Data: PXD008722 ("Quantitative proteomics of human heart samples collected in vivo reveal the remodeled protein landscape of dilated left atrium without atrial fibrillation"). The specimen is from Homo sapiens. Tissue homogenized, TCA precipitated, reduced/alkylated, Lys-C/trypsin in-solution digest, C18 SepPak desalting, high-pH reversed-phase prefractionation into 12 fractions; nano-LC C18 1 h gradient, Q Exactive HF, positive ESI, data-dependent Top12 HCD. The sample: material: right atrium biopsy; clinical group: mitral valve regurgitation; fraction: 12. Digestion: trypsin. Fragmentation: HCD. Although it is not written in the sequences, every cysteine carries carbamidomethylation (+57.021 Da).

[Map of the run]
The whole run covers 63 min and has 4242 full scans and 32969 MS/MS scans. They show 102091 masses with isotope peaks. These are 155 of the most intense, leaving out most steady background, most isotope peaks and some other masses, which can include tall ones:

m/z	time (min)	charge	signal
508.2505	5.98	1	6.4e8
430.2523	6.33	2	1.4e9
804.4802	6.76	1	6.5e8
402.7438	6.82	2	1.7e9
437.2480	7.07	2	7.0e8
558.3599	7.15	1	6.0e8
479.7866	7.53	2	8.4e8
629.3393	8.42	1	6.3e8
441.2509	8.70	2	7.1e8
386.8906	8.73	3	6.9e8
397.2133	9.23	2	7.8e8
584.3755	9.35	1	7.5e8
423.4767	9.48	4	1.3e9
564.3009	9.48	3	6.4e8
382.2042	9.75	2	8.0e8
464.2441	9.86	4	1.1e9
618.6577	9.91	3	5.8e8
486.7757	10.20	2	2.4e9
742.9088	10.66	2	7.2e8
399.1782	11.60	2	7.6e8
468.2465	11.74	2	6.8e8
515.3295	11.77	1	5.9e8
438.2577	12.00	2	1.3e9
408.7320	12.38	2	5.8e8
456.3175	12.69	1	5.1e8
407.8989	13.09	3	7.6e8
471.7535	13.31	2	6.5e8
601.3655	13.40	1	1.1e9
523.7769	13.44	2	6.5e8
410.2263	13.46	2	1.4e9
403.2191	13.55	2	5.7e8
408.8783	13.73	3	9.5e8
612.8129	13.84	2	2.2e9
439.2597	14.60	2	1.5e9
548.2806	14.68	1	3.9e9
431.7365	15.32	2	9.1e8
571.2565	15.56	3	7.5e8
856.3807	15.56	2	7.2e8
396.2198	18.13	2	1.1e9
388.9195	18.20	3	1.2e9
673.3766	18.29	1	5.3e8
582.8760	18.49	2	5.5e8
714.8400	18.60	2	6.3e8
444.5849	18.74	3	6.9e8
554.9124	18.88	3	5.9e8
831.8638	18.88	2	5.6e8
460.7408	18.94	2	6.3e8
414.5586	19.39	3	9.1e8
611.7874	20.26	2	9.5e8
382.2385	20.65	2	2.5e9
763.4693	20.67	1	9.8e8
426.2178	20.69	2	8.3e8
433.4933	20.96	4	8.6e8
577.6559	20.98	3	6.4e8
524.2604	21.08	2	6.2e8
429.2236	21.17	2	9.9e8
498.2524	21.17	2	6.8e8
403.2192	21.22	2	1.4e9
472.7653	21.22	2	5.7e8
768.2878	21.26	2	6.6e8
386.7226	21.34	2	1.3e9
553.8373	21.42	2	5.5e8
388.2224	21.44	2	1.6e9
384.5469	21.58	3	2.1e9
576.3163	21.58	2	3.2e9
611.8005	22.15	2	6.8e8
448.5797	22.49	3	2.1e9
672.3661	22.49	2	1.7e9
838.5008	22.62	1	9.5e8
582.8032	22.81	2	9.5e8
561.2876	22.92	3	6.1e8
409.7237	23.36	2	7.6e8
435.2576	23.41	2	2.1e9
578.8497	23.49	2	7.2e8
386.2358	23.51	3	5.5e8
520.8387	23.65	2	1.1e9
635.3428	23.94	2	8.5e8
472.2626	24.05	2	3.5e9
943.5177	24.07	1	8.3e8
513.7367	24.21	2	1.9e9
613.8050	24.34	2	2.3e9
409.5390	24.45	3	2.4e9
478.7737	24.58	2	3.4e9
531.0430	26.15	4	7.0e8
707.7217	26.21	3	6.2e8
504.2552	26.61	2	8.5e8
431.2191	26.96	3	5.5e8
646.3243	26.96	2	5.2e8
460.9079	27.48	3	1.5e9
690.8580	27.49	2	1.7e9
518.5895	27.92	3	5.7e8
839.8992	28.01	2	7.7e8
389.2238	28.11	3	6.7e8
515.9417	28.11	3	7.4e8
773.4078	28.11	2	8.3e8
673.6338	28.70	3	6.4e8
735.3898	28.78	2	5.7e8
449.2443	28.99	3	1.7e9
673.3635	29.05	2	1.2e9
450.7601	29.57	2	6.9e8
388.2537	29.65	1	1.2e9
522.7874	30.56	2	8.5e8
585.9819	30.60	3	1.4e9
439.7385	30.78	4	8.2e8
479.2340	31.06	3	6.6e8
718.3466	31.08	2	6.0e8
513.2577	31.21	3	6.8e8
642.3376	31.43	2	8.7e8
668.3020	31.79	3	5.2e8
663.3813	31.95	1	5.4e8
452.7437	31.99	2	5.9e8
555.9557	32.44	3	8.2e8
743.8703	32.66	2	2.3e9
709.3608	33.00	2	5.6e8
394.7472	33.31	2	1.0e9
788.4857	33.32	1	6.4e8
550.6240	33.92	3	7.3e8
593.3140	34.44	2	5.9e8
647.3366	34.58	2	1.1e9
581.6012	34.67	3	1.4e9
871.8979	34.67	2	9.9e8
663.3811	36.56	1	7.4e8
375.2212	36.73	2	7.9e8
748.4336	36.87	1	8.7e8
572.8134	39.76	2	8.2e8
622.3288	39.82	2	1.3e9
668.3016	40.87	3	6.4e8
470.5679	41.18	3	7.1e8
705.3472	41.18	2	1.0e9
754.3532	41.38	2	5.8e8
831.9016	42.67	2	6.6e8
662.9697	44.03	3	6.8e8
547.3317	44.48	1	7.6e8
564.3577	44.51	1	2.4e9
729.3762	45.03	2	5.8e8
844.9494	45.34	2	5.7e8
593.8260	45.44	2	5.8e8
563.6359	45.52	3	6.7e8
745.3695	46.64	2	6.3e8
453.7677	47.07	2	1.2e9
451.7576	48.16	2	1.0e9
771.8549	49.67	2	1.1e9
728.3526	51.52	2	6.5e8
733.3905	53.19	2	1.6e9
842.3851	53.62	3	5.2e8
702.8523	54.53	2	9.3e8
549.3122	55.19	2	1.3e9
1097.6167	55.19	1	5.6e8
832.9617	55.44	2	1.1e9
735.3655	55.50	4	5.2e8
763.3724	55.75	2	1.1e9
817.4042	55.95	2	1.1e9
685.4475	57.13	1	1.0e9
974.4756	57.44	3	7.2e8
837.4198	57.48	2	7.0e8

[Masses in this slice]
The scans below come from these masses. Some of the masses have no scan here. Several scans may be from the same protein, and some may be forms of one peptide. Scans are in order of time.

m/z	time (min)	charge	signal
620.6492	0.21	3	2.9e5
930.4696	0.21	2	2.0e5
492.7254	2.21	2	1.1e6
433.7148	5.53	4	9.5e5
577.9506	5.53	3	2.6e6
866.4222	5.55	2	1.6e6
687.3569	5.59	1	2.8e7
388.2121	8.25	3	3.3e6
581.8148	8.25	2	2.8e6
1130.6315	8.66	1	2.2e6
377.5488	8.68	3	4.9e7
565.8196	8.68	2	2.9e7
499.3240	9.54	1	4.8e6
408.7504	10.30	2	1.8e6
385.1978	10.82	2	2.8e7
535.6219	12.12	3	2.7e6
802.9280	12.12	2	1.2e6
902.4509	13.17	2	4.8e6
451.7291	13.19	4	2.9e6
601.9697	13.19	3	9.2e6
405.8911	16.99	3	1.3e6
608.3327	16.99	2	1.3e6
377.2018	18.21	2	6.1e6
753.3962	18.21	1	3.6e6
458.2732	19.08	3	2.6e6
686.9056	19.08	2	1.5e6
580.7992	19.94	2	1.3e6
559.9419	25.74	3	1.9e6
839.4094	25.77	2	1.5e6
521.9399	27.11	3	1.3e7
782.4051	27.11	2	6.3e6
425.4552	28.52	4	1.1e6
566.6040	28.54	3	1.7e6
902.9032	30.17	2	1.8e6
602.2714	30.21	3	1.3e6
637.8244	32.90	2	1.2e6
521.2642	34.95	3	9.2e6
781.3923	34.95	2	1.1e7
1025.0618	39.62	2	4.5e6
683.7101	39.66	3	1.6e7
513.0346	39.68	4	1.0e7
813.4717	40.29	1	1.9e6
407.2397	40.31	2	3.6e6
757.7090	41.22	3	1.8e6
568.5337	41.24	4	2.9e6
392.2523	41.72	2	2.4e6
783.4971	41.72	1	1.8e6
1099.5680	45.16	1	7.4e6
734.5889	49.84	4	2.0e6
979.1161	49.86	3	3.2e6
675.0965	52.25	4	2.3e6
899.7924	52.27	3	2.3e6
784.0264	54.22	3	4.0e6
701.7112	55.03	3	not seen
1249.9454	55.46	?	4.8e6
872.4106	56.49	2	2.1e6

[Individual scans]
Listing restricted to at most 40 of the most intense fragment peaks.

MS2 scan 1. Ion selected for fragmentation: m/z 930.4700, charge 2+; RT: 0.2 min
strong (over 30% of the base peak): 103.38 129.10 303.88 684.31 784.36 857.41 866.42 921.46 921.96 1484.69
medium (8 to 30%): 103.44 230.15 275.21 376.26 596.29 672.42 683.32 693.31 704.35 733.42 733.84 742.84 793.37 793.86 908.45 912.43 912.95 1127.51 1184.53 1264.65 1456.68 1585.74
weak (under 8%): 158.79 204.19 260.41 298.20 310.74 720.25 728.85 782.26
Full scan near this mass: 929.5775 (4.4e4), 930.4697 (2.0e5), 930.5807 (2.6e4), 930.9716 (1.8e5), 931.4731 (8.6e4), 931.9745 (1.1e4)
Plausible peptides: {"GRASSHSSQTQGGGSVTKK": "90%"}
From: Prelamin-A/C (LMNA, P02545)
Fragment ions: parent-NH3++ = 921.96 | parent-H2O++ = 921.46 | b18++ = 857.41 | b17-H2O++ = 784.36 | y1-H2O = 129.10 | b16 = 1484.69 | b15-H2O++ = 684.31 | y3 = 376.26 | b15++ = 693.31 | b17++ 13C = 793.86 | y13 = 1264.65 | a16 = 1456.68 | b16++ = 742.84 | b16-H2O++ = 733.84 | b17 = 1585.74 | int(TK) = 230.15 | b6 = 596.29 | b17++ = 793.37 | b12 = 1184.53 | b11 = 1127.51 | y2 = 275.21 | y8 = 733.42 | b7 = 683.32

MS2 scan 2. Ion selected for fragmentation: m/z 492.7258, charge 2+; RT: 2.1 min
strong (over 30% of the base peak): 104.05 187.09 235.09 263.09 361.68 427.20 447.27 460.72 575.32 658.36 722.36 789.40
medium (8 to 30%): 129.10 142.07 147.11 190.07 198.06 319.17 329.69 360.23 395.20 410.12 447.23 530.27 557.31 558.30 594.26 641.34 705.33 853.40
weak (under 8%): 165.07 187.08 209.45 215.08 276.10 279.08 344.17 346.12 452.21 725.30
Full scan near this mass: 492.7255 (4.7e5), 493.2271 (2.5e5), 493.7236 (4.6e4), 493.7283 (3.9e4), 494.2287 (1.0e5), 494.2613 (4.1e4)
Plausible peptides: {"MMM(ox)QSGRK": "99%"}
From: ADP/ATP translocase 1 (SLC25A4, P12235) (or a close relative)
Fragment ions: y6-CH4SO = 658.36 | a2 = 235.09 | y6 = 722.36 | y5 = 575.32 | immonium M = 104.05 | y4 = 447.27 | parent-CH4SO++ = 460.72 | b2 = 263.09 | y7-CH4SO = 789.40 | y6++ = 361.68 | y7++ = 427.20 | y7 = 853.40 | y7-CH4SO++ = 395.20 | y6-CH4SO++ = 329.69 | y3 = 360.23 | y5-NH3 = 558.30 | b3 = 410.12 | y5-H2O = 557.31 | y1-H2O = 129.10 | y6-NH3 = 705.33 | y1 = 147.11 | int(MM(ox)) = 279.08 | b3-CH4SO = 346.12 | int(M(ox)Q) = 276.10

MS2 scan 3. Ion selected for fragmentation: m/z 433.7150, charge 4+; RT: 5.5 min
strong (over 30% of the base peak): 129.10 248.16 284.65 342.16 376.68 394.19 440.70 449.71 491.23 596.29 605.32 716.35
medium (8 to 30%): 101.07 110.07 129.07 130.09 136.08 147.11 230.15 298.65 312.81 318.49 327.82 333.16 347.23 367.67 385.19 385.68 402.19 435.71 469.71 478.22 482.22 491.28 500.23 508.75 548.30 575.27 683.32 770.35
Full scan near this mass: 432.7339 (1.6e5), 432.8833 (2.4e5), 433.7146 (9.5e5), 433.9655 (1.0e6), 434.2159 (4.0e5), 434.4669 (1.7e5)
Compared with scan 1, the neutral mass is about 128.09 Da lighter. The peaks in common include scan 1's b6 and b7. Shifted by that mass: that scan's y2 to 147.11 (y1 here), y3 to 248.16 (y2 here), y8 to 605.32 (y7 here).
Plausible peptides: {"GRASSHSSQTQGGGSVTK": "99%"}
From: Prelamin-A/C (LMNA, P02545)
Fragment ions: y7 = 605.32 | b10-H2O++ = 491.23 | y2 = 248.16 | b9-H2O++ = 440.70 | b9++ = 449.71 | b8-H2O++ = 376.68 | y1-H2O = 129.10 | b7++ = 342.16 | b6 = 596.29 | y8-NH3 = 716.35 | b8++ = 385.68 | immonium Q = 101.07 | y6 = 548.30 | y1 = 147.11 | y5 = 491.28 | b6++ = 298.65 | immonium H = 110.07 | b10++ = 500.23 | b7-H2O++ = 333.16 | y1-NH3 = 130.09 | b7 = 683.32 | y2-H2O = 230.15 | y3 = 347.23 | b8 = 770.35

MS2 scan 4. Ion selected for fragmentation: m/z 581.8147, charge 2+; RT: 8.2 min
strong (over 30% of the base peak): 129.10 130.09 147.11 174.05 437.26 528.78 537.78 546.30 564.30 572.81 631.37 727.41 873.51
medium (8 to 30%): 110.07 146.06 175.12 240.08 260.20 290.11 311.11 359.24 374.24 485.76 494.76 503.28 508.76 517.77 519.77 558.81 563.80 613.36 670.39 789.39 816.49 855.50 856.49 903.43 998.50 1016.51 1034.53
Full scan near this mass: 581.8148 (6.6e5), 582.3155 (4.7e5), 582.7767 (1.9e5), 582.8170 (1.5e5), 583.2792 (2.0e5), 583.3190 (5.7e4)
Plausible peptides: {"AW(diox)GGKKENLK": "90%"}
From: Fructose-bisphosphate aldolase A (ALDOA, P04075)
Fragment ions: y8 = 873.51 | y1-H2O = 129.10 | parent-H2O++ = 572.81 | y1 = 147.11 | y9-NH3++ = 537.78 | y1-NH3 = 130.09 | y8++ = 437.26 | y5 = 631.37 | y9++ = 546.30 | b9 = 1016.51 | y7 = 816.49 | y4 = 503.28 | b2 = 290.11 | y2 = 260.20 | y3 = 374.24 | b8 = 903.43 | b7 = 789.39 | b9-H2O = 998.50 | y8-NH3 = 856.49 | b9++ = 508.76 | y8-H2O = 855.50 | y5-H2O = 613.36

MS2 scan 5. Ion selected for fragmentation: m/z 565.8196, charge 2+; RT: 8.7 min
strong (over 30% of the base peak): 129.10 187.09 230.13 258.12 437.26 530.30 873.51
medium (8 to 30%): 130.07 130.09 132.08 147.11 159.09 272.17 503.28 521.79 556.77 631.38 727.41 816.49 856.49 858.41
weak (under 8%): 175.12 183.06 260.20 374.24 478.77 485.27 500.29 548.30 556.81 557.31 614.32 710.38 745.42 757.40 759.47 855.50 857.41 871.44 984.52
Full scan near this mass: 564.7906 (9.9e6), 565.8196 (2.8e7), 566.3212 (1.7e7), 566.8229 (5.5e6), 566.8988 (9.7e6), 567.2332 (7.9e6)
Compared with scan 4, this peptide measures about 31.99 Da lighter. The peaks in common include scan 4's y1, y2, y3, y4, y5, y7, y8 and y8++. Moved by the same mass, divided by the ion's charge: that scan's b2 to 258.12, b7 to 757.40, b8 to 871.44, b9 to 984.52, y9++ to 530.30.
Plausible peptides: {"AWGGKKENLK": "99%"}
From: Fructose-bisphosphate aldolase A (ALDOA, P04075)
Fragment ions: y8 = 873.51 | a2 = 230.13 | y8++ = 437.26 | y9++ = 530.30 | b2 = 258.12 | y1-H2O = 129.10 | y1 = 147.11 | y5 = 631.38 | immonium W = 159.09 | y7 = 816.49 | y9-NH3++ = 521.79 | y8-NH3 = 856.49 | y1-NH3 = 130.09 | y4 = 503.28 | b9 = 984.52 | y8-H2O = 855.50 | b8 = 871.44 | parent-H2O++ = 556.81 | parent-NH3++ = 557.31 | y3 = 374.24 | y4-H2O = 485.27 | y6 = 759.47 | y2 = 260.20 | b7 = 757.40

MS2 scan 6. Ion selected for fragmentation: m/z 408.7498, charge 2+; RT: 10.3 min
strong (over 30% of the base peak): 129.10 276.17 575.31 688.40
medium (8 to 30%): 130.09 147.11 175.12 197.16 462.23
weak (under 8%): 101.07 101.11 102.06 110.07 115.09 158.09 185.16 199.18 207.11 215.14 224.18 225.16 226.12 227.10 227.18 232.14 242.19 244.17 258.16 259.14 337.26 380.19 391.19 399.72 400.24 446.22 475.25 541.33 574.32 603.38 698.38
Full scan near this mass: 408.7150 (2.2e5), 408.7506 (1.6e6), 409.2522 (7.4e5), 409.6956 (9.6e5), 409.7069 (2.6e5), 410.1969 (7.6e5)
Plausible peptides: {"KLLADTR": "99%"}
From: Dipeptidyl peptidase 8 (DPP8, Q6V1X1)
Fragment ions: y2 = 276.17 | y5 = 575.31 | y6 = 688.40 | y4 = 462.23 | y1 = 175.12 | b5 = 541.33 | b2-H2O = 224.18 | b2 = 242.19 | b2-NH3 = 225.16 | y2-NH3 = 259.14 | y1-NH3 = 158.09 | a1 = 101.11 | y3 = 391.19 | y2-H2O = 258.16 | parent-NH3++ = 400.24 | int(LL-CO) = 199.18 | int(LL) = 227.18 | b3-H2O = 337.26

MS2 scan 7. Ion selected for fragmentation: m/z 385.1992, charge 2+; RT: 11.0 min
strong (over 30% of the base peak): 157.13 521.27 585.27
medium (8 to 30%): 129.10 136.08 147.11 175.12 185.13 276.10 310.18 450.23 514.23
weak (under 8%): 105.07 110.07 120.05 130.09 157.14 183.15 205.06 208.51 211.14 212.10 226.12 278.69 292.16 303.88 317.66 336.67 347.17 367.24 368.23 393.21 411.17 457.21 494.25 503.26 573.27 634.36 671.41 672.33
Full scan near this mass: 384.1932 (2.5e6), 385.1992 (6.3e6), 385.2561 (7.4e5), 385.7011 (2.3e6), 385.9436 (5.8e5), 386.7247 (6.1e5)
Plausible peptides: {"AIAGM(ox)YK": "80%", "ALAM(ox)GYK": "20%"}
More than one sequence is compatible with the scan.
From: Protein PRRC1 (PRRC1, Q96M27), if the peptide is right
Fragment ions, assuming the first: a2 = 157.13 | y5-CH4SO = 521.27 | y5 = 585.27 | y1-H2O = 129.10 | b2 = 185.13 | y2 = 310.18 | y4 = 514.23 | y1 = 147.11 | int(AGM(ox)) = 276.10 | y4-CH4SO = 450.23 | immonium Y = 136.08 | y1-NH3 = 130.09 | y3 = 457.21 | y3-CH4SO = 393.21 | y2-H2O = 292.16 | y6-CH4SO = 634.36 | int(GM(ox)) = 205.06

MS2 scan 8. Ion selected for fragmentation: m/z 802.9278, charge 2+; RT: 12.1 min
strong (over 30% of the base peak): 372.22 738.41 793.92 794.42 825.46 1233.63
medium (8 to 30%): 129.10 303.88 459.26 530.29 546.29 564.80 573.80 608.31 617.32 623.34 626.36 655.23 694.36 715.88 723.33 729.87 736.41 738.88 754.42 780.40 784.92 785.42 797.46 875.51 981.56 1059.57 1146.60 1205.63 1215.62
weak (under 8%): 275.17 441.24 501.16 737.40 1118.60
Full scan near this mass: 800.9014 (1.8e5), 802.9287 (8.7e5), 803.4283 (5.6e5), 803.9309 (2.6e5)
Plausible peptides: {"RLQVEQAPHSSPGAK": "99%"}
From: Guanosine-3',5'-bis(diphosphate) 3'-pyrophosphohydrolase MESH1 (HDDC3, Q8N4P3)
Fragment ions: y4 = 372.22 | b11 = 1233.63 | parent-NH3++ = 794.42 | parent-H2O++ = 793.92 | b7 = 825.46 | y8 = 780.40 | b14++ = 729.87 | y6 = 546.29 | b9 = 1059.57 | b11-H2O = 1215.62 | y5 = 459.26 | a11 = 1205.63 | b10 = 1146.60 | b11++ = 617.32 | b11-H2O++ = 608.31 | y14-H2O++ = 715.88 | b13++ = 694.36 | b9++ = 530.29 | a7 = 797.46 | b6 = 754.42 | b5 = 626.36 | b6-H2O = 736.41 | y1-H2O = 129.10 | b10-H2O++ = 564.80 | b10++ = 573.80 | y3 = 275.17 | a10 = 1118.60 | y5-H2O = 441.24

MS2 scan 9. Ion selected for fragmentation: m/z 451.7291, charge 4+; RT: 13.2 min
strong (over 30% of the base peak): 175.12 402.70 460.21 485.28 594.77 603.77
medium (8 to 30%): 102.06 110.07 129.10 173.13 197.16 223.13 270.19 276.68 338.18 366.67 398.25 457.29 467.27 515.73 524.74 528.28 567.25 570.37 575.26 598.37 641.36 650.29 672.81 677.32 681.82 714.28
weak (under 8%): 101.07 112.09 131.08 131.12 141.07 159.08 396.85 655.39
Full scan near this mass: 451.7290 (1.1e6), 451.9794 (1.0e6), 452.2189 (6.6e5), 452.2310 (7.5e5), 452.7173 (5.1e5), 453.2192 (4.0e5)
Plausible peptides: {"RLQSIGTEN(deam)TEENRR": "98%"}
From: Fructose-bisphosphate aldolase A (ALDOA, P04075)
Fragment ions: y6++ = 402.70 | b4 = 485.28 | y10++ = 603.77 | y7++ = 460.21 | y10-H2O++ = 594.77 | y1 = 175.12 | b4-H2O = 467.27 | b3 = 398.25 | a4 = 457.29 | y8++ = 524.74 | b2 = 270.19 | a5 = 570.37 | immonium E = 102.06 | y8-H2O++ = 515.73 | b5 = 598.37 | y3++ = 223.13 | y9++ = 575.26 | int(GT-CO) = 131.08 | b6 = 655.39 | int(GT-H2O) = 141.07 | immonium Q = 101.07 | immonium R-NH3 = 112.09 | int(GT) = 159.08

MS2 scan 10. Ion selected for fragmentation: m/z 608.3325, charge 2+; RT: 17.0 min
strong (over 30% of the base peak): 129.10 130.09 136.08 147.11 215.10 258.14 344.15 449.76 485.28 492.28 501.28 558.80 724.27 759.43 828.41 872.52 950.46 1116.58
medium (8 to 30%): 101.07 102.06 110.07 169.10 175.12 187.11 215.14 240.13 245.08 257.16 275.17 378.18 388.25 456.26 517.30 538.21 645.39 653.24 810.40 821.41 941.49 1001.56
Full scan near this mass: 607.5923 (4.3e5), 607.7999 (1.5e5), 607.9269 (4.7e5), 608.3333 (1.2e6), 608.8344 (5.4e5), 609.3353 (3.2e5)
Plausible peptides: {"VDELNKEIQK": "99%"}
From: Formin-binding protein 1 (FNBP1, Q96RU3)
Fragment ions: y1-H2O = 129.10 | b2 = 215.10 | y1 = 147.11 | y9++ = 558.80 | y6 = 759.43 | b3 = 344.15 | y1-NH3 = 130.09 | y7 = 872.52 | y8++ = 501.28 | y9 = 1116.58 | y8-H2O++ = 492.28 | b7 = 828.41 | y2-NH3 = 258.14 | int(DE) = 245.08 | b8 = 941.49 | y8 = 1001.56 | immonium E = 102.06 | a2 = 187.11 | y5 = 645.39 | immonium Q = 101.07 | y2 = 275.17 | y4 = 517.30 | y2-H2O = 257.16 | y3 = 388.25 | b7-H2O = 810.40

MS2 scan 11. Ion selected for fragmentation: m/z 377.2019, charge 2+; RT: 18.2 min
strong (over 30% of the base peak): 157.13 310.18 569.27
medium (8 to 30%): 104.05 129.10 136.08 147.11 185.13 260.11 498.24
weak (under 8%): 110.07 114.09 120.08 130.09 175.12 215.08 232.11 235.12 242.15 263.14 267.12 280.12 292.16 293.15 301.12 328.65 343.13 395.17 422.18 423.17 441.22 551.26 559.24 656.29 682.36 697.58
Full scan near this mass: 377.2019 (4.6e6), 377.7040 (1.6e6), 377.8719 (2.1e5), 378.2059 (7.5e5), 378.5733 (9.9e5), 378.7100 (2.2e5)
Plausible peptides: {"AIAGMYK": "95%", "ALAMGYK": "5%"}
More than one sequence is compatible with the scan.
From: Protein PRRC1 (PRRC1, Q96M27)
Fragment ions, assuming the first: a2 = 157.13 | y5 = 569.27 | y2 = 310.18 | immonium Y = 136.08 | int(AGM) = 260.11 | immonium M = 104.05 | b2 = 185.13 | y1 = 147.11 | y4 = 498.24 | y1-H2O = 129.10 | y1-NH3 = 130.09 | y3 = 441.22 | y2-H2O = 292.16 | y6 = 682.36 | int(AGMY) = 423.17 | y2-NH3 = 293.15 | int(IAG) = 242.15

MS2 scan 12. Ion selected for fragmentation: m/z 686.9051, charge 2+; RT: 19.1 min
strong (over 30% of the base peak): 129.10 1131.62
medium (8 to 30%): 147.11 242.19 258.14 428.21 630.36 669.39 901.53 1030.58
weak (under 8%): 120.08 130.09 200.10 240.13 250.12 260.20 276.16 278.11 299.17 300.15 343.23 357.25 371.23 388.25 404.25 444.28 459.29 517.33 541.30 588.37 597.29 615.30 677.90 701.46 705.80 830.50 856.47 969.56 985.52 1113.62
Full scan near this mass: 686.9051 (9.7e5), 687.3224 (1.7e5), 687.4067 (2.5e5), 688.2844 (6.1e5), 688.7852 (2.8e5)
Plausible peptides: {"LKTEAEIALKEK": "99%"}
From: Plectin (PLEC, Q15149)
Fragment ions: y1-H2O = 129.10 | y10 = 1131.62 | b2 = 242.19 | y11++ = 630.36 | y9 = 1030.58 | y8 = 901.53 | y1 = 147.11 | y2-H2O = 258.14 | y5 = 588.37 | y10-H2O = 1113.62 | y7 = 830.50 | y4 = 517.33 | b3 = 343.23 | y3 = 404.25 | y2 = 276.16 | y6 = 701.46 | y1-NH3 = 130.09 | b9 = 969.56 | parent-H2O++ = 677.90 | b8 = 856.47 | int(LKE) = 371.23

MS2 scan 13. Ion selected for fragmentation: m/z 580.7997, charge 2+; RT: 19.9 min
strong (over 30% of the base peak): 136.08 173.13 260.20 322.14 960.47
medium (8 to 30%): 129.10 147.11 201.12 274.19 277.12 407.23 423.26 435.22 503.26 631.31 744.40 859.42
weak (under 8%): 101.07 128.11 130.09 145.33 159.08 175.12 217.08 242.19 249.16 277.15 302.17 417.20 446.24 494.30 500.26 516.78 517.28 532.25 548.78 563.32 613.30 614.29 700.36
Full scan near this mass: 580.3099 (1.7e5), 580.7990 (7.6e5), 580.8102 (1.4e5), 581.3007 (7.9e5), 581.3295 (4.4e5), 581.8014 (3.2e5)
Plausible peptides: {"TVTDIQGGDVR": "99%"}
From: Xin actin-binding repeat-containing protein 2 (XIRP2, A4UGR9)
Fragment ions: a2 = 173.13 | y9 = 960.47 | y2 = 274.19 | b2 = 201.12 | y6 = 631.31 | y7 = 744.40 | y5 = 503.26 | y8 = 859.42 | y1 = 175.12 | y6-NH3 = 614.29 | b4 = 417.20 | immonium Q = 101.07 | y4 = 446.24 | b3 = 302.17 | y6-H2O = 613.30

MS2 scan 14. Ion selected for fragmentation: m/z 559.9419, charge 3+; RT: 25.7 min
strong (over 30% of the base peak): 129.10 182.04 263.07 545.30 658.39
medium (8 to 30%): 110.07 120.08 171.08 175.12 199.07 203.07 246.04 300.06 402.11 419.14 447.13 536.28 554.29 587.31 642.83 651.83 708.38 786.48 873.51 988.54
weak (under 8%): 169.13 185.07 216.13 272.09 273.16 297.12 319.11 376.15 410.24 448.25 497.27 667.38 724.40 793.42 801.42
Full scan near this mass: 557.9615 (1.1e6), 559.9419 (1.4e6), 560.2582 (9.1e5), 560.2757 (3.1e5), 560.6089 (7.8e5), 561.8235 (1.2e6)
Plausible peptides: {"DM(ox)LEGQDSKLPSSVR": "99%"}
From: WD repeat-containing protein 37 (WDR37, Q9Y2I8)
Fragment ions: y5 = 545.30 | b2 = 263.07 | y6 = 658.39 | y13++ = 708.38 | y12++ = 651.83 | y11++ = 587.31 | y9 = 988.54 | y8 = 873.51 | y1 = 175.12 | b2-CH4SO = 199.07 | y12-H2O++ = 642.83 | y7 = 786.48 | int(DS) = 203.07 | y5++ = 273.16 | int(SK) = 216.13 | y4 = 448.25 | b3 = 376.15

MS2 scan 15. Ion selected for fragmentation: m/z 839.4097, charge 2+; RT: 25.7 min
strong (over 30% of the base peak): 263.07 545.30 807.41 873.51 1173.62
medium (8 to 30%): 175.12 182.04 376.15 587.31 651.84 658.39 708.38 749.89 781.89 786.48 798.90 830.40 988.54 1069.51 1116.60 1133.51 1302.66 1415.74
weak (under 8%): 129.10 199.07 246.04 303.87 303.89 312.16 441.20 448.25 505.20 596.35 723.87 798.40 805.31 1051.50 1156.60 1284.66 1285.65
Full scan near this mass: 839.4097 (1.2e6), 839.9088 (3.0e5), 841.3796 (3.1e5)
Same neutral mass as scan 14, in a different charge state and at about the same time. Shared peaks include that scan's y5, y6, y7, y8, y9, y11++, y12++ and y13++.
Plausible peptides: {"DM(ox)LEGQDSKLPSSVR": "99%"}
From: WD repeat-containing protein 37 (WDR37, Q9Y2I8)
Fragment ions: y5 = 545.30 | parent-CH4SO++ = 807.41 | y11 = 1173.62 | b2 = 263.07 | y8 = 873.51 | y9 = 988.54 | y6 = 658.39 | y12 = 1302.66 | b3 = 376.15 | b10-CH4SO = 1069.51 | y13++ = 708.38 | b10 = 1133.51 | y11++ = 587.31 | y1 = 175.12 | y12++ = 651.84 | y14-CH4SO++ = 749.89 | y13 = 1415.74 | y10 = 1116.60 | y14++ = 781.89 | y7 = 786.48 | parent-H2O++ = 830.40 | b4 = 505.20 | b4-CH4SO = 441.20 | y11-NH3 = 1156.60 | b3-CH4SO = 312.16 | y12-H2O = 1284.66 | b7 = 805.31 | b2-CH4SO = 199.07 | y12-NH3 = 1285.65 | y4 = 448.25

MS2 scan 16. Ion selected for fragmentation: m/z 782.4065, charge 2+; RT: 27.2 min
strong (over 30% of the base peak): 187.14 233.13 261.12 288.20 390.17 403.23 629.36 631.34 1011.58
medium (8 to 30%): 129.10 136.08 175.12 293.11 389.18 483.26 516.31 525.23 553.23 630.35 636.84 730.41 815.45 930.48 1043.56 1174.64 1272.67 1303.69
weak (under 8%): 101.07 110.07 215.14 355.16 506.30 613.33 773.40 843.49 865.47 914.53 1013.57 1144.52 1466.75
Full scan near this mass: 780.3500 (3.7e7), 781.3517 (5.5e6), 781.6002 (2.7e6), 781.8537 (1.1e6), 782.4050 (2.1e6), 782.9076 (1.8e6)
Plausible peptides: {"PYQ(deam)YPALTPEQKK": "99%"}
From: Fructose-bisphosphate aldolase A (ALDOA, P04075)
Fragment ions: y9 = 1011.58 | b3 = 390.17 | a2 = 233.13 | b2 = 261.12 | y5 = 629.36 | int(LT-CO) = 187.14 | y1-H2O = 129.10 | y10 = 1174.64 | b4 = 553.23 | y11 = 1303.69 | a4 = 525.23 | y6 = 730.41 | immonium Y = 136.08 | int(YQ(deam)) = 293.11 | int(PEQK) = 483.26 | y8 = 914.53 | int(LT) = 215.14 | parent-H2O++ = 773.40 | y9++ = 506.30 | immonium Q = 101.07 | int(PEQ) = 355.16 | y12 = 1466.75 | y7 = 843.49 | b10-NH3 = 1144.52

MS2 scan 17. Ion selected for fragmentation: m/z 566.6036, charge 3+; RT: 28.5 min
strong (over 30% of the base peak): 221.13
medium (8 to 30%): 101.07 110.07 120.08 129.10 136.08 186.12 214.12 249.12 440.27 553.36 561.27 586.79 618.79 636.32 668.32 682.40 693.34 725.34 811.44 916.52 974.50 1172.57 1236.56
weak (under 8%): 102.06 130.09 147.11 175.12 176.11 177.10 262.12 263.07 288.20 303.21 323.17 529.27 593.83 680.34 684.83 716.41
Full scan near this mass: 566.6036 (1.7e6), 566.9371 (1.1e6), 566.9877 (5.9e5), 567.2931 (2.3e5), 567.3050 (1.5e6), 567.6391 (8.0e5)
Plausible peptides: {"TFNVDM(ox)YEEIHRK": "99%"}
From: COP9 signalosome complex subunit 1 (GPS1, Q13098)
Fragment ions: a2 = 221.13 | int(NV-CO) = 186.12 | immonium F = 120.08 | y11++ = 725.34 | y1-H2O = 129.10 | y11-CH4SO++ = 693.34 | y9++ = 618.79 | b2 = 249.12 | y7 = 974.50 | y9-CH4SO = 1172.57 | immonium H = 110.07 | y6 = 811.44 | y5 = 682.40 | y3 = 440.27 | y9-CH4SO++ = 586.79 | immonium Y = 136.08 | y9 = 1236.56 | y4 = 553.36 | y10-CH4SO++ = 636.32 | y10++ = 668.32 | int(NV) = 214.12 | y8++ = 561.27 | y2 = 303.21 | y8-CH4SO++ = 529.27 | y1 = 147.11 | int(FN) = 262.12 | int(DM(ox)) = 263.07 | immonium E = 102.06 | y1-NH3 = 130.09

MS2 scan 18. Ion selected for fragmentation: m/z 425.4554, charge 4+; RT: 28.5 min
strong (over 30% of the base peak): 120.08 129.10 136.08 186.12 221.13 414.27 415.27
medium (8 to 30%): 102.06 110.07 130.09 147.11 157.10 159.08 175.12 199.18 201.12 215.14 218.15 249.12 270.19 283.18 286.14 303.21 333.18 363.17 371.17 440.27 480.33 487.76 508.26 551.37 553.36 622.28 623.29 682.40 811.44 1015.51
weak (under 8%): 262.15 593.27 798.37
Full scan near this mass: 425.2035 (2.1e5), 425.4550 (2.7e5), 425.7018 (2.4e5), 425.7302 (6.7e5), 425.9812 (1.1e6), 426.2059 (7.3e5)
Plausible peptides: {"TFNVDM(ox)YEEIHRK selected as M+1": "99%"}
From: COP9 signalosome complex subunit 1 (GPS1, Q13098)
Fragment ions: immonium F = 120.08 | y1-H2O = 129.10 | a2 = 221.13 | immonium Y = 136.08 | y5 = 682.40 | immonium E = 102.06 | y1 = 147.11 | immonium H = 110.07 | y3 = 440.27 | y7++ = 487.76 | y1-NH3 = 130.09 | b2 = 249.12 | b3 = 363.17 | y6 = 811.44 | y4 = 553.36 | y2 = 303.21

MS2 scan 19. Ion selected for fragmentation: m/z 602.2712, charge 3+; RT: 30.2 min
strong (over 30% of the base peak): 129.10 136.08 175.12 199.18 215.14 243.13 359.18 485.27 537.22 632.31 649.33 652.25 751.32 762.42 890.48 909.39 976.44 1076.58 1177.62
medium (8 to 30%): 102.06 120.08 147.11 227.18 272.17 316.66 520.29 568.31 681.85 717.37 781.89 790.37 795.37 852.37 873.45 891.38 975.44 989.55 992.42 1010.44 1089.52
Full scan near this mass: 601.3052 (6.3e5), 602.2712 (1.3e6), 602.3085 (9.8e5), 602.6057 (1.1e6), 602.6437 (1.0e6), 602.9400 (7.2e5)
Plausible peptides: {"KGADIM(ox)YTGTVDCW(ox)R": "90%"}
From: ADP/ATP translocase 1 (SLC25A4, P12235) (or a close relative)
Fragment ions: y7 = 909.39 | y4 = 652.25 | immonium Y = 136.08 | y2-H2O = 359.18 | b6 = 632.31 | b5 = 485.27 | y3 = 537.22 | y5 = 751.32 | y1 = 175.12 | y7-H2O = 891.38 | b7 = 795.37 | b6++ = 316.66 | b6-CH4SO = 568.31 | y6 = 852.37 | b3-H2O++ = 120.08 | y8 = 1010.44 | y8-H2O = 992.42

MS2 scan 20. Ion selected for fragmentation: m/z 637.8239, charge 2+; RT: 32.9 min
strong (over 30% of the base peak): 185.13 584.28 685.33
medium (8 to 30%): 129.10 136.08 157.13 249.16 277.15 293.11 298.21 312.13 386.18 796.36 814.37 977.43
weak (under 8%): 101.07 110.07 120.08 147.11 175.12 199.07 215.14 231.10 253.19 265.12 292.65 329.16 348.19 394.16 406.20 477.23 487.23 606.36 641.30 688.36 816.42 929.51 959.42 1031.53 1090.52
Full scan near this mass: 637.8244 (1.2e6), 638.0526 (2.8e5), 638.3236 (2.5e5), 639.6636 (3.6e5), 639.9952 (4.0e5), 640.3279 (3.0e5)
Plausible peptides: unassigned

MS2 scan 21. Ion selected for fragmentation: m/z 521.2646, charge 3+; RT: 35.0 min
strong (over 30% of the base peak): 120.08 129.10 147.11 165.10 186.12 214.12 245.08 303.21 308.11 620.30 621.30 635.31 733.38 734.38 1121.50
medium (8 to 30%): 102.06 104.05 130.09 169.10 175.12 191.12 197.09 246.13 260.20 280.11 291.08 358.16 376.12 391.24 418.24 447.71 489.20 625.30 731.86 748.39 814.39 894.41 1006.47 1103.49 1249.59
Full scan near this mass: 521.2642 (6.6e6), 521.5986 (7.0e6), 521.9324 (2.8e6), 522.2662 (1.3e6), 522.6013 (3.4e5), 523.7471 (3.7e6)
Plausible peptides: {"VNVKN(deam)EEIDEMIK": "99%"}
From: Myosin regulatory light chain 2, ventricular/cardiac muscle isoform (MYL2, P10916)
Fragment ions: y1-H2O = 129.10 | y5 = 635.31 | y9 = 1121.50 | b2 = 214.12 | a2 = 186.12 | y1 = 147.11 | y6 = 748.39 | y2 = 260.20 | int(DEM) = 376.12 | y10++ = 625.30 | b7 = 814.39 | y1-NH3 = 130.09 | y3 = 391.24 | immonium E = 102.06 | y10 = 1249.59 | y12++ = 731.86 | b2-NH3 = 197.09 | y8 = 1006.47 | y9-H2O = 1103.49 | immonium M = 104.05 | int(EID) = 358.16 | int(IDEM) = 489.20

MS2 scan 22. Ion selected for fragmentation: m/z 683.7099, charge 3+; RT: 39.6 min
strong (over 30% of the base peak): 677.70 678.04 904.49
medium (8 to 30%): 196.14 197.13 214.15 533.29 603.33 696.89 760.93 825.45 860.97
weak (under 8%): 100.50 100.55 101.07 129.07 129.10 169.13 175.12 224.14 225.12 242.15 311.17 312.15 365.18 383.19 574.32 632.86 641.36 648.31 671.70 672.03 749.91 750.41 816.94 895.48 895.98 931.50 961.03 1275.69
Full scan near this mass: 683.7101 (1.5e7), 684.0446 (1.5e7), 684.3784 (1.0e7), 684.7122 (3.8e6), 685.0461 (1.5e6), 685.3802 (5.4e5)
Plausible peptides: {"QISAEKQYK(me3)GIIDCVVR": "85%"}
From: ADP/ATP translocase 1 (SLC25A4, P12235)
Fragment ions: parent-NH3+++ = 678.04 | y15++ = 904.49 | parent-H2O+++ = 677.70 | a2 = 214.15 | y12++ = 760.93 | y13++ = 825.45 | y14++ = 860.97 | y11++ = 696.89 | y4 = 533.29 | y15+++ = 603.33 | y1 = 175.12 | y10++ = 632.86 | y16++ = 961.03 | b2-H2O = 224.14 | b3-NH3 = 312.15 | b2 = 242.15 | y15-NH3++ = 895.98 | b13-NH3++ = 750.41 | y14+++ = 574.32 | y15-H2O++ = 895.48 | b3-H2O = 311.17 | a1 = 101.07 | y8 = 931.50 | b2-NH3 = 225.12 | b13-H2O++ = 749.91 | y5 = 648.31 | b4-NH3 = 383.19 | y13-NH3++ = 816.94

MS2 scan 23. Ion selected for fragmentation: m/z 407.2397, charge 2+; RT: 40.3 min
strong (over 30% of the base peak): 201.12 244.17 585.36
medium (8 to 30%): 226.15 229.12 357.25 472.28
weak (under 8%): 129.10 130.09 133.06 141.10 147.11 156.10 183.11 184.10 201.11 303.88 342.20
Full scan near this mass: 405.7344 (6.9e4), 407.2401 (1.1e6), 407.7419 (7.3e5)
Plausible peptides: {"DIIDIPK": "95%"}
From: E3 ubiquitin-protein ligase RNF146 (RNF146, Q9NTX7)
Fragment ions: a2 = 201.12 | y2 = 244.17 | y5 = 585.36 | b2 = 229.12 | y4 = 472.28 | y3 = 357.25 | y2-H2O = 226.15 | y1-H2O = 129.10 | y1 = 147.11 | y1-NH3 = 130.09 | b3 = 342.20

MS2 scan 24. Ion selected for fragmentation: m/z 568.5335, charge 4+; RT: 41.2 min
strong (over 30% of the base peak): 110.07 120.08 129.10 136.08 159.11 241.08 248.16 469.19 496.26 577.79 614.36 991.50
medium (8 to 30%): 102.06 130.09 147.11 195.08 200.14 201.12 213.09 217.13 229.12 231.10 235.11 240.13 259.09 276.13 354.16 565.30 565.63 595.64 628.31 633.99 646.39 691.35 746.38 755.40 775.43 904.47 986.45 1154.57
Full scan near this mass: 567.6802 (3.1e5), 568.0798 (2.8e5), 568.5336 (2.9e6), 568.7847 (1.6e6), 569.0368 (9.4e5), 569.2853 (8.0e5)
Plausible peptides: {"EELDFQKNIYSEELRETK": "99%"}
From: Prelamin-A/C (LMNA, P02545)
Fragment ions: immonium Y = 136.08 | y9++ = 577.79 | y1-H2O = 129.10 | immonium F = 120.08 | y8 = 991.50 | y8++ = 496.26 | y2 = 248.16 | b2-H2O = 241.08 | b4-H2O = 469.19 | y7 = 904.47 | y1 = 147.11 | y9 = 1154.57 | int(LD) = 229.12 | y6 = 775.43 | y11++ = 691.35 | y12++ = 755.40 | b8-H2O = 986.45 | y15+++ = 633.99 | a1 = 102.06 | y5 = 646.39 | a2 = 231.10 | y14+++ = 595.64 | y1-NH3 = 130.09 | b2 = 259.09 | int(FQ) = 276.13 | b3-H2O = 354.16 | int(LD-CO) = 201.12

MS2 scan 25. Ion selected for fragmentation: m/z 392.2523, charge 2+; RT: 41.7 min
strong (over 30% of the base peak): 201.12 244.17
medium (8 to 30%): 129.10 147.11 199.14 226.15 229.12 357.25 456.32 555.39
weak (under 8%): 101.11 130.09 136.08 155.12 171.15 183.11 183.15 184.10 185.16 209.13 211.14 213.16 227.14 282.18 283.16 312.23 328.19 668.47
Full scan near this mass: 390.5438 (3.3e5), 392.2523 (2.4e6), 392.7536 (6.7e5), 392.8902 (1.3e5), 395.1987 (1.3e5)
Plausible peptides: {"N(deam)LVVIPK": "99%"}
From: Aldo-keto reductase family 1 member B1 (AKR1B1, P15121)
Fragment ions: y2 = 244.17 | a2 = 201.12 | b2 = 229.12 | y5 = 555.39 | int(VV) = 199.14 | y3 = 357.25 | y2-H2O = 226.15 | y1-H2O = 129.10 | y1 = 147.11 | y4 = 456.32 | int(VV-CO) = 171.15 | b3 = 328.19 | int(LV-CO) = 185.16 | y1-NH3 = 130.09 | int(LVV) = 312.23 | int(LV) = 213.16 | y6 = 668.47 | int(IP) = 211.14 | immonium K = 101.11 | y2-NH3 = 227.14 | int(IP-CO) = 183.15

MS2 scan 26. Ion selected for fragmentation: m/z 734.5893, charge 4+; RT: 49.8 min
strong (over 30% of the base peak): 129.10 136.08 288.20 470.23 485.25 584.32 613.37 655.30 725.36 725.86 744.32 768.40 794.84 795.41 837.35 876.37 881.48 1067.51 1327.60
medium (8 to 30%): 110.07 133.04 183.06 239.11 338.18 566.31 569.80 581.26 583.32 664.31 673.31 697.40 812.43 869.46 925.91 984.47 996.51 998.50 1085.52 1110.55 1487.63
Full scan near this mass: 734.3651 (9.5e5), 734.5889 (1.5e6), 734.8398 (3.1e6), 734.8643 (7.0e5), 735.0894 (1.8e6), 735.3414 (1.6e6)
Plausible peptides: {"HTVFVLDDGTVYTCGCNDLGQLGHEK": "99%"}
From: Probable E3 ubiquitin-protein ligase HERC4 (HERC4, Q5GLZ8)
Fragment ions: b5 = 584.32 | y7 = 768.40 | y15++ = 876.37 | y14++ = 794.84 | b10-H2O = 1067.51 | y12-H2O++ = 655.30 | immonium Y = 136.08 | y1-H2O = 129.10 | y4 = 470.23 | y13++ = 744.32 | y8 = 881.48 | b4 = 485.25 | y12 = 1327.60 | immonium H = 110.07 | b6 = 697.40 | y5 = 583.32 | b2 = 239.11 | b7 = 812.43 | y10 = 1110.55 | b10 = 1085.52 | b5-H2O = 566.31 | y9 = 996.51 | y12++ = 664.31 | b9 = 984.47 | y13 = 1487.63 | b3 = 338.18 | immonium C(cam) = 133.04 | y16++ = 925.91

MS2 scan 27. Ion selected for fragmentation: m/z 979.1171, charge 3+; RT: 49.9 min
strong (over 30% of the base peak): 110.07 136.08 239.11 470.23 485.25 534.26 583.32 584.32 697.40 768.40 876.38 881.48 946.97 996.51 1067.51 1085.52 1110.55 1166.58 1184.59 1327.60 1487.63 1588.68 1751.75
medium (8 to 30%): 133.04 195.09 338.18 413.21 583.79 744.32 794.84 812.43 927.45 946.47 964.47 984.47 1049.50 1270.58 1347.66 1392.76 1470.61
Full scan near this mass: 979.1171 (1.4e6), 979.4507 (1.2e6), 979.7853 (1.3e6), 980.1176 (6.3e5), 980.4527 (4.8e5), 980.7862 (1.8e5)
The same neutral mass as scan 26, in a different charge state and at about the same time. Shared peaks include that scan's y8, y9, y10, y12, y13, y13++, y14++ and y15++.
Plausible peptides: {"HTVFVLDDGTVYTCGCNDLGQLGHEK": "99%"}
From: Probable E3 ubiquitin-protein ligase HERC4 (HERC4, Q5GLZ8)
Fragment ions: b10-H2O = 1067.51 | y7 = 768.40 | immonium Y = 136.08 | immonium H = 110.07 | y12 = 1327.60 | b2 = 239.11 | y14 = 1588.68 | b11-H2O = 1166.58 | b11 = 1184.59 | y4 = 470.23 | y13 = 1487.63 | b10 = 1085.52 | b5 = 584.32 | y15 = 1751.75 | y8 = 881.48 | y5 = 583.32 | y10 = 1110.55 | b6 = 697.40 | y9 = 996.51 | b10-H2O++ = 534.26 | y15++ = 876.38 | b4 = 485.25 | b12 = 1347.66 | b8 = 927.45 | b11-H2O++ = 583.79 | y14++ = 794.84 | b7 = 812.43 | y11 = 1270.58 | int(GH) = 195.09 | b9 = 984.47 | y3 = 413.21 | b3 = 338.18 | immonium C(cam) = 133.04 | y13++ = 744.32 | y13-NH3 = 1470.61

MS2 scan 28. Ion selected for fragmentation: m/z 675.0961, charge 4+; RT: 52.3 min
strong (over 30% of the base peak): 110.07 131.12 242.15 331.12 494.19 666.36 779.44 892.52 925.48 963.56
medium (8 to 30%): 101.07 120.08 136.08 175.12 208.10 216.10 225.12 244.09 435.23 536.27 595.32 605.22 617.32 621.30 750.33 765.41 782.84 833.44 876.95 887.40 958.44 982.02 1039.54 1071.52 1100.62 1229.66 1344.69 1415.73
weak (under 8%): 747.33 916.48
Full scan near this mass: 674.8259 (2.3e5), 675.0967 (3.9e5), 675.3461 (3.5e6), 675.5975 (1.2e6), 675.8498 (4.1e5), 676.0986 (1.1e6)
Plausible peptides: {"LQYSQDIPSHLADEHALIASYVAR": "99%"}
From: Dystrobrevin beta (DTNB, O60941)
Fragment ions: y17++ = 925.48 | b2 = 242.15 | y7 = 779.44 | y6 = 666.36 | y8 = 892.52 | y9 = 963.56 | immonium H = 110.07 | int(SQD) = 331.12 | int(YSQD) = 494.19 | b2-NH3 = 225.12 | immonium Y = 136.08 | y5 = 595.32 | y13 = 1415.73 | y15++ = 833.44 | y10 = 1100.62 | int(PSHLAD) = 621.30 | y16++ = 876.95 | int(SQ) = 216.10 | int(QD) = 244.09 | y1 = 175.12 | y11 = 1229.66 | immonium Q = 101.07 | y18++ = 982.02 | y19++ = 1039.54 | y12 = 1344.69 | int(IPSH) = 435.23 | y17+++ = 617.32 | y17-H2O++ = 916.48

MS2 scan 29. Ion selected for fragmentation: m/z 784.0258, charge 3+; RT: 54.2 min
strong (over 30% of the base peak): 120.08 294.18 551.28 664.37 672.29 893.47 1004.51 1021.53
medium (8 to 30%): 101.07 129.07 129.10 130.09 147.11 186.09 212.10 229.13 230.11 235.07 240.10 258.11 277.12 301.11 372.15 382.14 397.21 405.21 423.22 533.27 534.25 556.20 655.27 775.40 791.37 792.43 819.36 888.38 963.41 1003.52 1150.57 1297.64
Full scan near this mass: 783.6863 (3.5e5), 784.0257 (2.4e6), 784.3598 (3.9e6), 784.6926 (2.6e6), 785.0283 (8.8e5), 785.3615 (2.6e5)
Plausible peptides: {"AGGAN(deam)SNVFSM(ox)FEQTQIQEFK": "70%"}
From: Myosin regulatory light chain 2, ventricular/cardiac muscle isoform (MYL2, P10916), if the peptide is right
Fragment ions: immonium F = 120.08 | y7 = 893.47 | y5 = 664.37 | y2 = 294.18 | y8 = 1021.53 | y4 = 551.28 | b8 = 672.29 | y8-NH3 = 1004.51 | b3 = 186.09 | y3-H2O = 405.21 | y9 = 1150.57 | y4-NH3 = 534.25 | y1 = 147.11 | b2 = 129.07 | y6 = 792.43 | y10 = 1297.64 | y3 = 423.22 | a2 = 101.07 | b8-NH3 = 655.27 | y1-H2O = 129.10 | int(QT) = 230.11 | int(FSM(ox)) = 382.14 | y4-H2O = 533.27 | int(SM(ox)) = 235.07 | b5 = 372.15 | y1-NH3 = 130.09 | int(EQ) = 258.11 | y6-NH3 = 775.40 | int(FE) = 277.12 | b10-H2O = 888.38 | b7-NH3 = 556.20 | int(QT-H2O) = 212.10 | y8-H2O = 1003.52 | a9 = 791.37 | b9 = 819.36 | int(GGAN(deam)) = 301.11 | int(EQ-H2O) = 240.10

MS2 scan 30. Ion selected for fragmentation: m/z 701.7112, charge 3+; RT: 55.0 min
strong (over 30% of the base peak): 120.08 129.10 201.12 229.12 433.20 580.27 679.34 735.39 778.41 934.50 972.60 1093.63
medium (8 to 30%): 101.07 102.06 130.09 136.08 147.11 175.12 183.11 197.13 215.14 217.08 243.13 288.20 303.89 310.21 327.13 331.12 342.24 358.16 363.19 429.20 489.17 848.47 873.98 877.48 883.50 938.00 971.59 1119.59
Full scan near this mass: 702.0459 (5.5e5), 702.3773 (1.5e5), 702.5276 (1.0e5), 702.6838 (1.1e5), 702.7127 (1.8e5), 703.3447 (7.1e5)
Plausible peptides: {"DLEALLNSKEAALSTALSEK": "90%"}
From: Prelamin-A/C (LMNA, P02545)
Fragment ions: a2 = 201.12 | y1-H2O = 129.10 | y7 = 735.39 | b2 = 229.12 | y1 = 147.11 | immonium E = 102.06 | b4 = 429.20 | b3 = 358.16 | y3 = 363.19 | y1-NH3 = 130.09 | y8 = 848.47 | y11 = 1119.59 | y18++ = 938.00

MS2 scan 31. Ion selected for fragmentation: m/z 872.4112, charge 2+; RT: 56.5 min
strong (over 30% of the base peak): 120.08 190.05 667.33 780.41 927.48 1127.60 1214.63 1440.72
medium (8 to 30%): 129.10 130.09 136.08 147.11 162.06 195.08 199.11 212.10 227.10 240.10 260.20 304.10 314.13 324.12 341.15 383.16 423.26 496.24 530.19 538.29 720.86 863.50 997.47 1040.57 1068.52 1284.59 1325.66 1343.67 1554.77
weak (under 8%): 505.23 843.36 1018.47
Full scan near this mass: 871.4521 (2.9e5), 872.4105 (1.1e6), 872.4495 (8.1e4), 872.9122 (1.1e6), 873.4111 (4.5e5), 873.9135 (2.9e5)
Plausible peptides: {"(ac)-M(ox)NPESSIFIEDYLK": "99%"}
From: Apolipoprotein L2 (APOL2, Q9BQE5)
Fragment ions: b1 = 190.05 | y7 = 927.48 | y10 = 1214.63 | y12 = 1440.72 | y5 = 667.33 | y6 = 780.41 | y9 = 1127.60 | immonium F = 120.08 | b2 = 304.10 | int(PE) = 227.10 | y8 = 1040.57 | y4 = 538.29 | immonium Y = 136.08 | int(PES) = 314.13 | y3 = 423.26 | int(NP) = 212.10 | y11 = 1343.67 | y1 = 147.11 | int(NPE) = 341.15 | y1-H2O = 129.10 | int(PE-CO) = 199.11 | b4 = 530.19 | y2 = 260.20 | y12++ = 720.86 | y1-NH3 = 130.09 | b2-CH4SO = 240.10 | y13 = 1554.77 | a1 = 162.06 | y11-H2O = 1325.66 | int(FIED) = 505.23

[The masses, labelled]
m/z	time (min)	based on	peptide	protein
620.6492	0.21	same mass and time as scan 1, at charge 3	GRASSHSSQTQGGGSVTKK	LMNA
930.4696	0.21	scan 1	GRASSHSSQTQGGGSVTKK	LMNA
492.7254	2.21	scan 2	MMM(ox)QSGRK	SLC25A4 (or a close relative)
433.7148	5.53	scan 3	GRASSHSSQTQGGGSVTK	LMNA
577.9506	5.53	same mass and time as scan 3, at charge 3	GRASSHSSQTQGGGSVTK	LMNA
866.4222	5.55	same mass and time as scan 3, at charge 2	GRASSHSSQTQGGGSVTK	LMNA
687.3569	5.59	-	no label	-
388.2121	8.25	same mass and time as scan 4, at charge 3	AW(diox)GGKKENLK	ALDOA
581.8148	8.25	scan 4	AW(diox)GGKKENLK	ALDOA
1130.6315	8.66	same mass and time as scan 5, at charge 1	AWGGKKENLK	ALDOA
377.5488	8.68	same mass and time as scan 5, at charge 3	AWGGKKENLK	ALDOA
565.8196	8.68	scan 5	AWGGKKENLK	ALDOA
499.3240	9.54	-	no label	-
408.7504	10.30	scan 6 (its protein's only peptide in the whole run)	KLLADTR	DPP8 (rests on one peptide)
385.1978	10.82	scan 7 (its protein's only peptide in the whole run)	AIAGM(ox)YK (uncertain)	PRRC1, if the peptide is right (rests on one peptide)
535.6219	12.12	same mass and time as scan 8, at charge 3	RLQVEQAPHSSPGAK	HDDC3
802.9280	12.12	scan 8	RLQVEQAPHSSPGAK	HDDC3
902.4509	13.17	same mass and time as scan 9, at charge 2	RLQSIGTEN(deam)TEENRR	ALDOA
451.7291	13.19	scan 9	RLQSIGTEN(deam)TEENRR	ALDOA
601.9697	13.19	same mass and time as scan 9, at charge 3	RLQSIGTEN(deam)TEENRR	ALDOA
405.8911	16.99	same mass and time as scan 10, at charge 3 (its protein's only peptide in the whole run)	VDELNKEIQK	FNBP1 (rests on one peptide)
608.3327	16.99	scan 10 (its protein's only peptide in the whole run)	VDELNKEIQK	FNBP1 (rests on one peptide)
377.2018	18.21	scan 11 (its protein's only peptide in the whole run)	AIAGMYK	PRRC1 (rests on one peptide)
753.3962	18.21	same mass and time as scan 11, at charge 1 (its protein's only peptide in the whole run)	AIAGMYK	PRRC1 (rests on one peptide)
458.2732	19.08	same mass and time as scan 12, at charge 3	LKTEAEIALKEK	PLEC
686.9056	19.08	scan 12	LKTEAEIALKEK	PLEC
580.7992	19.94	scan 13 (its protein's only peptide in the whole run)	TVTDIQGGDVR	XIRP2 (rests on one peptide)
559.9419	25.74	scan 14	DM(ox)LEGQDSKLPSSVR	WDR37
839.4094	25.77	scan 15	DM(ox)LEGQDSKLPSSVR	WDR37
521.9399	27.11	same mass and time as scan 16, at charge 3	PYQ(deam)YPALTPEQKK	ALDOA
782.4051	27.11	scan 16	PYQ(deam)YPALTPEQKK	ALDOA
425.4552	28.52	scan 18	TFNVDM(ox)YEEIHRK selected as M+1	GPS1
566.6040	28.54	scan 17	TFNVDM(ox)YEEIHRK	GPS1
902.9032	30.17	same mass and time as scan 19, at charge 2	KGADIM(ox)YTGTVDCW(ox)R	SLC25A4 (or a close relative)
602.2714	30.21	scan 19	KGADIM(ox)YTGTVDCW(ox)R	SLC25A4 (or a close relative)
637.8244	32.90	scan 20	no label	-
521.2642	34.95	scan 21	VNVKN(deam)EEIDEMIK	MYL2
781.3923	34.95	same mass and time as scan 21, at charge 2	VNVKN(deam)EEIDEMIK	MYL2
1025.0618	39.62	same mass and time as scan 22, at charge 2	QISAEKQYK(me3)GIIDCVVR	SLC25A4
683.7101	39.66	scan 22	QISAEKQYK(me3)GIIDCVVR	SLC25A4
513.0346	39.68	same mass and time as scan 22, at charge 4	QISAEKQYK(me3)GIIDCVVR	SLC25A4
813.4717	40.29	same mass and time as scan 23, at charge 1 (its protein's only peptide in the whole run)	DIIDIPK	RNF146 (rests on one peptide)
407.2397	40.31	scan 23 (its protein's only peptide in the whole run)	DIIDIPK	RNF146 (rests on one peptide)
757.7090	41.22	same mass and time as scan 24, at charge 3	EELDFQKNIYSEELRETK	LMNA
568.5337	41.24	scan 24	EELDFQKNIYSEELRETK	LMNA
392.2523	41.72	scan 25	N(deam)LVVIPK	AKR1B1
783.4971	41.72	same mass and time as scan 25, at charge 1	N(deam)LVVIPK	AKR1B1
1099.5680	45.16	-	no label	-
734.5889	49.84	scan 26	HTVFVLDDGTVYTCGCNDLGQLGHEK	HERC4
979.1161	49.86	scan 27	HTVFVLDDGTVYTCGCNDLGQLGHEK	HERC4
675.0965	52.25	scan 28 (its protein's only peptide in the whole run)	LQYSQDIPSHLADEHALIASYVAR	DTNB (rests on one peptide)
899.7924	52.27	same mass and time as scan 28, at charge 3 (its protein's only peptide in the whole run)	LQYSQDIPSHLADEHALIASYVAR	DTNB (rests on one peptide)
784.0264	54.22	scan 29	AGGAN(deam)SNVFSM(ox)FEQTQIQEFK (uncertain)	MYL2, if the peptide is right
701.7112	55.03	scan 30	DLEALLNSKEAALSTALSEK	LMNA
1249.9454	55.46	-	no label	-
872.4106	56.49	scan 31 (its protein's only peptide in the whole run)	(ac)-M(ox)NPESSIFIEDYLK	APOL2 (rests on one peptide)

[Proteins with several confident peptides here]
- Scans 1, 3, 24 and 30: 4 peptides of Prelamin-A/C (LMNA, P02545). These scans cover residues 136-155, 202-219 and 400-418 of its 664 residues.
- Scans 2, 19 and 22: 3 peptides of ADP/ATP translocase 1 (SLC25A4, P12235). These scans cover residues 44-60 and 238-259 of its 298 residues. 2 of the peptides could also come from a close relative.
- Scans 4, 5, 9 and 16: 3 peptides of Fructose-bisphosphate aldolase A (ALDOA, P04075). These scans cover residues 2-14, 43-57 and 313-322 of its 364 residues.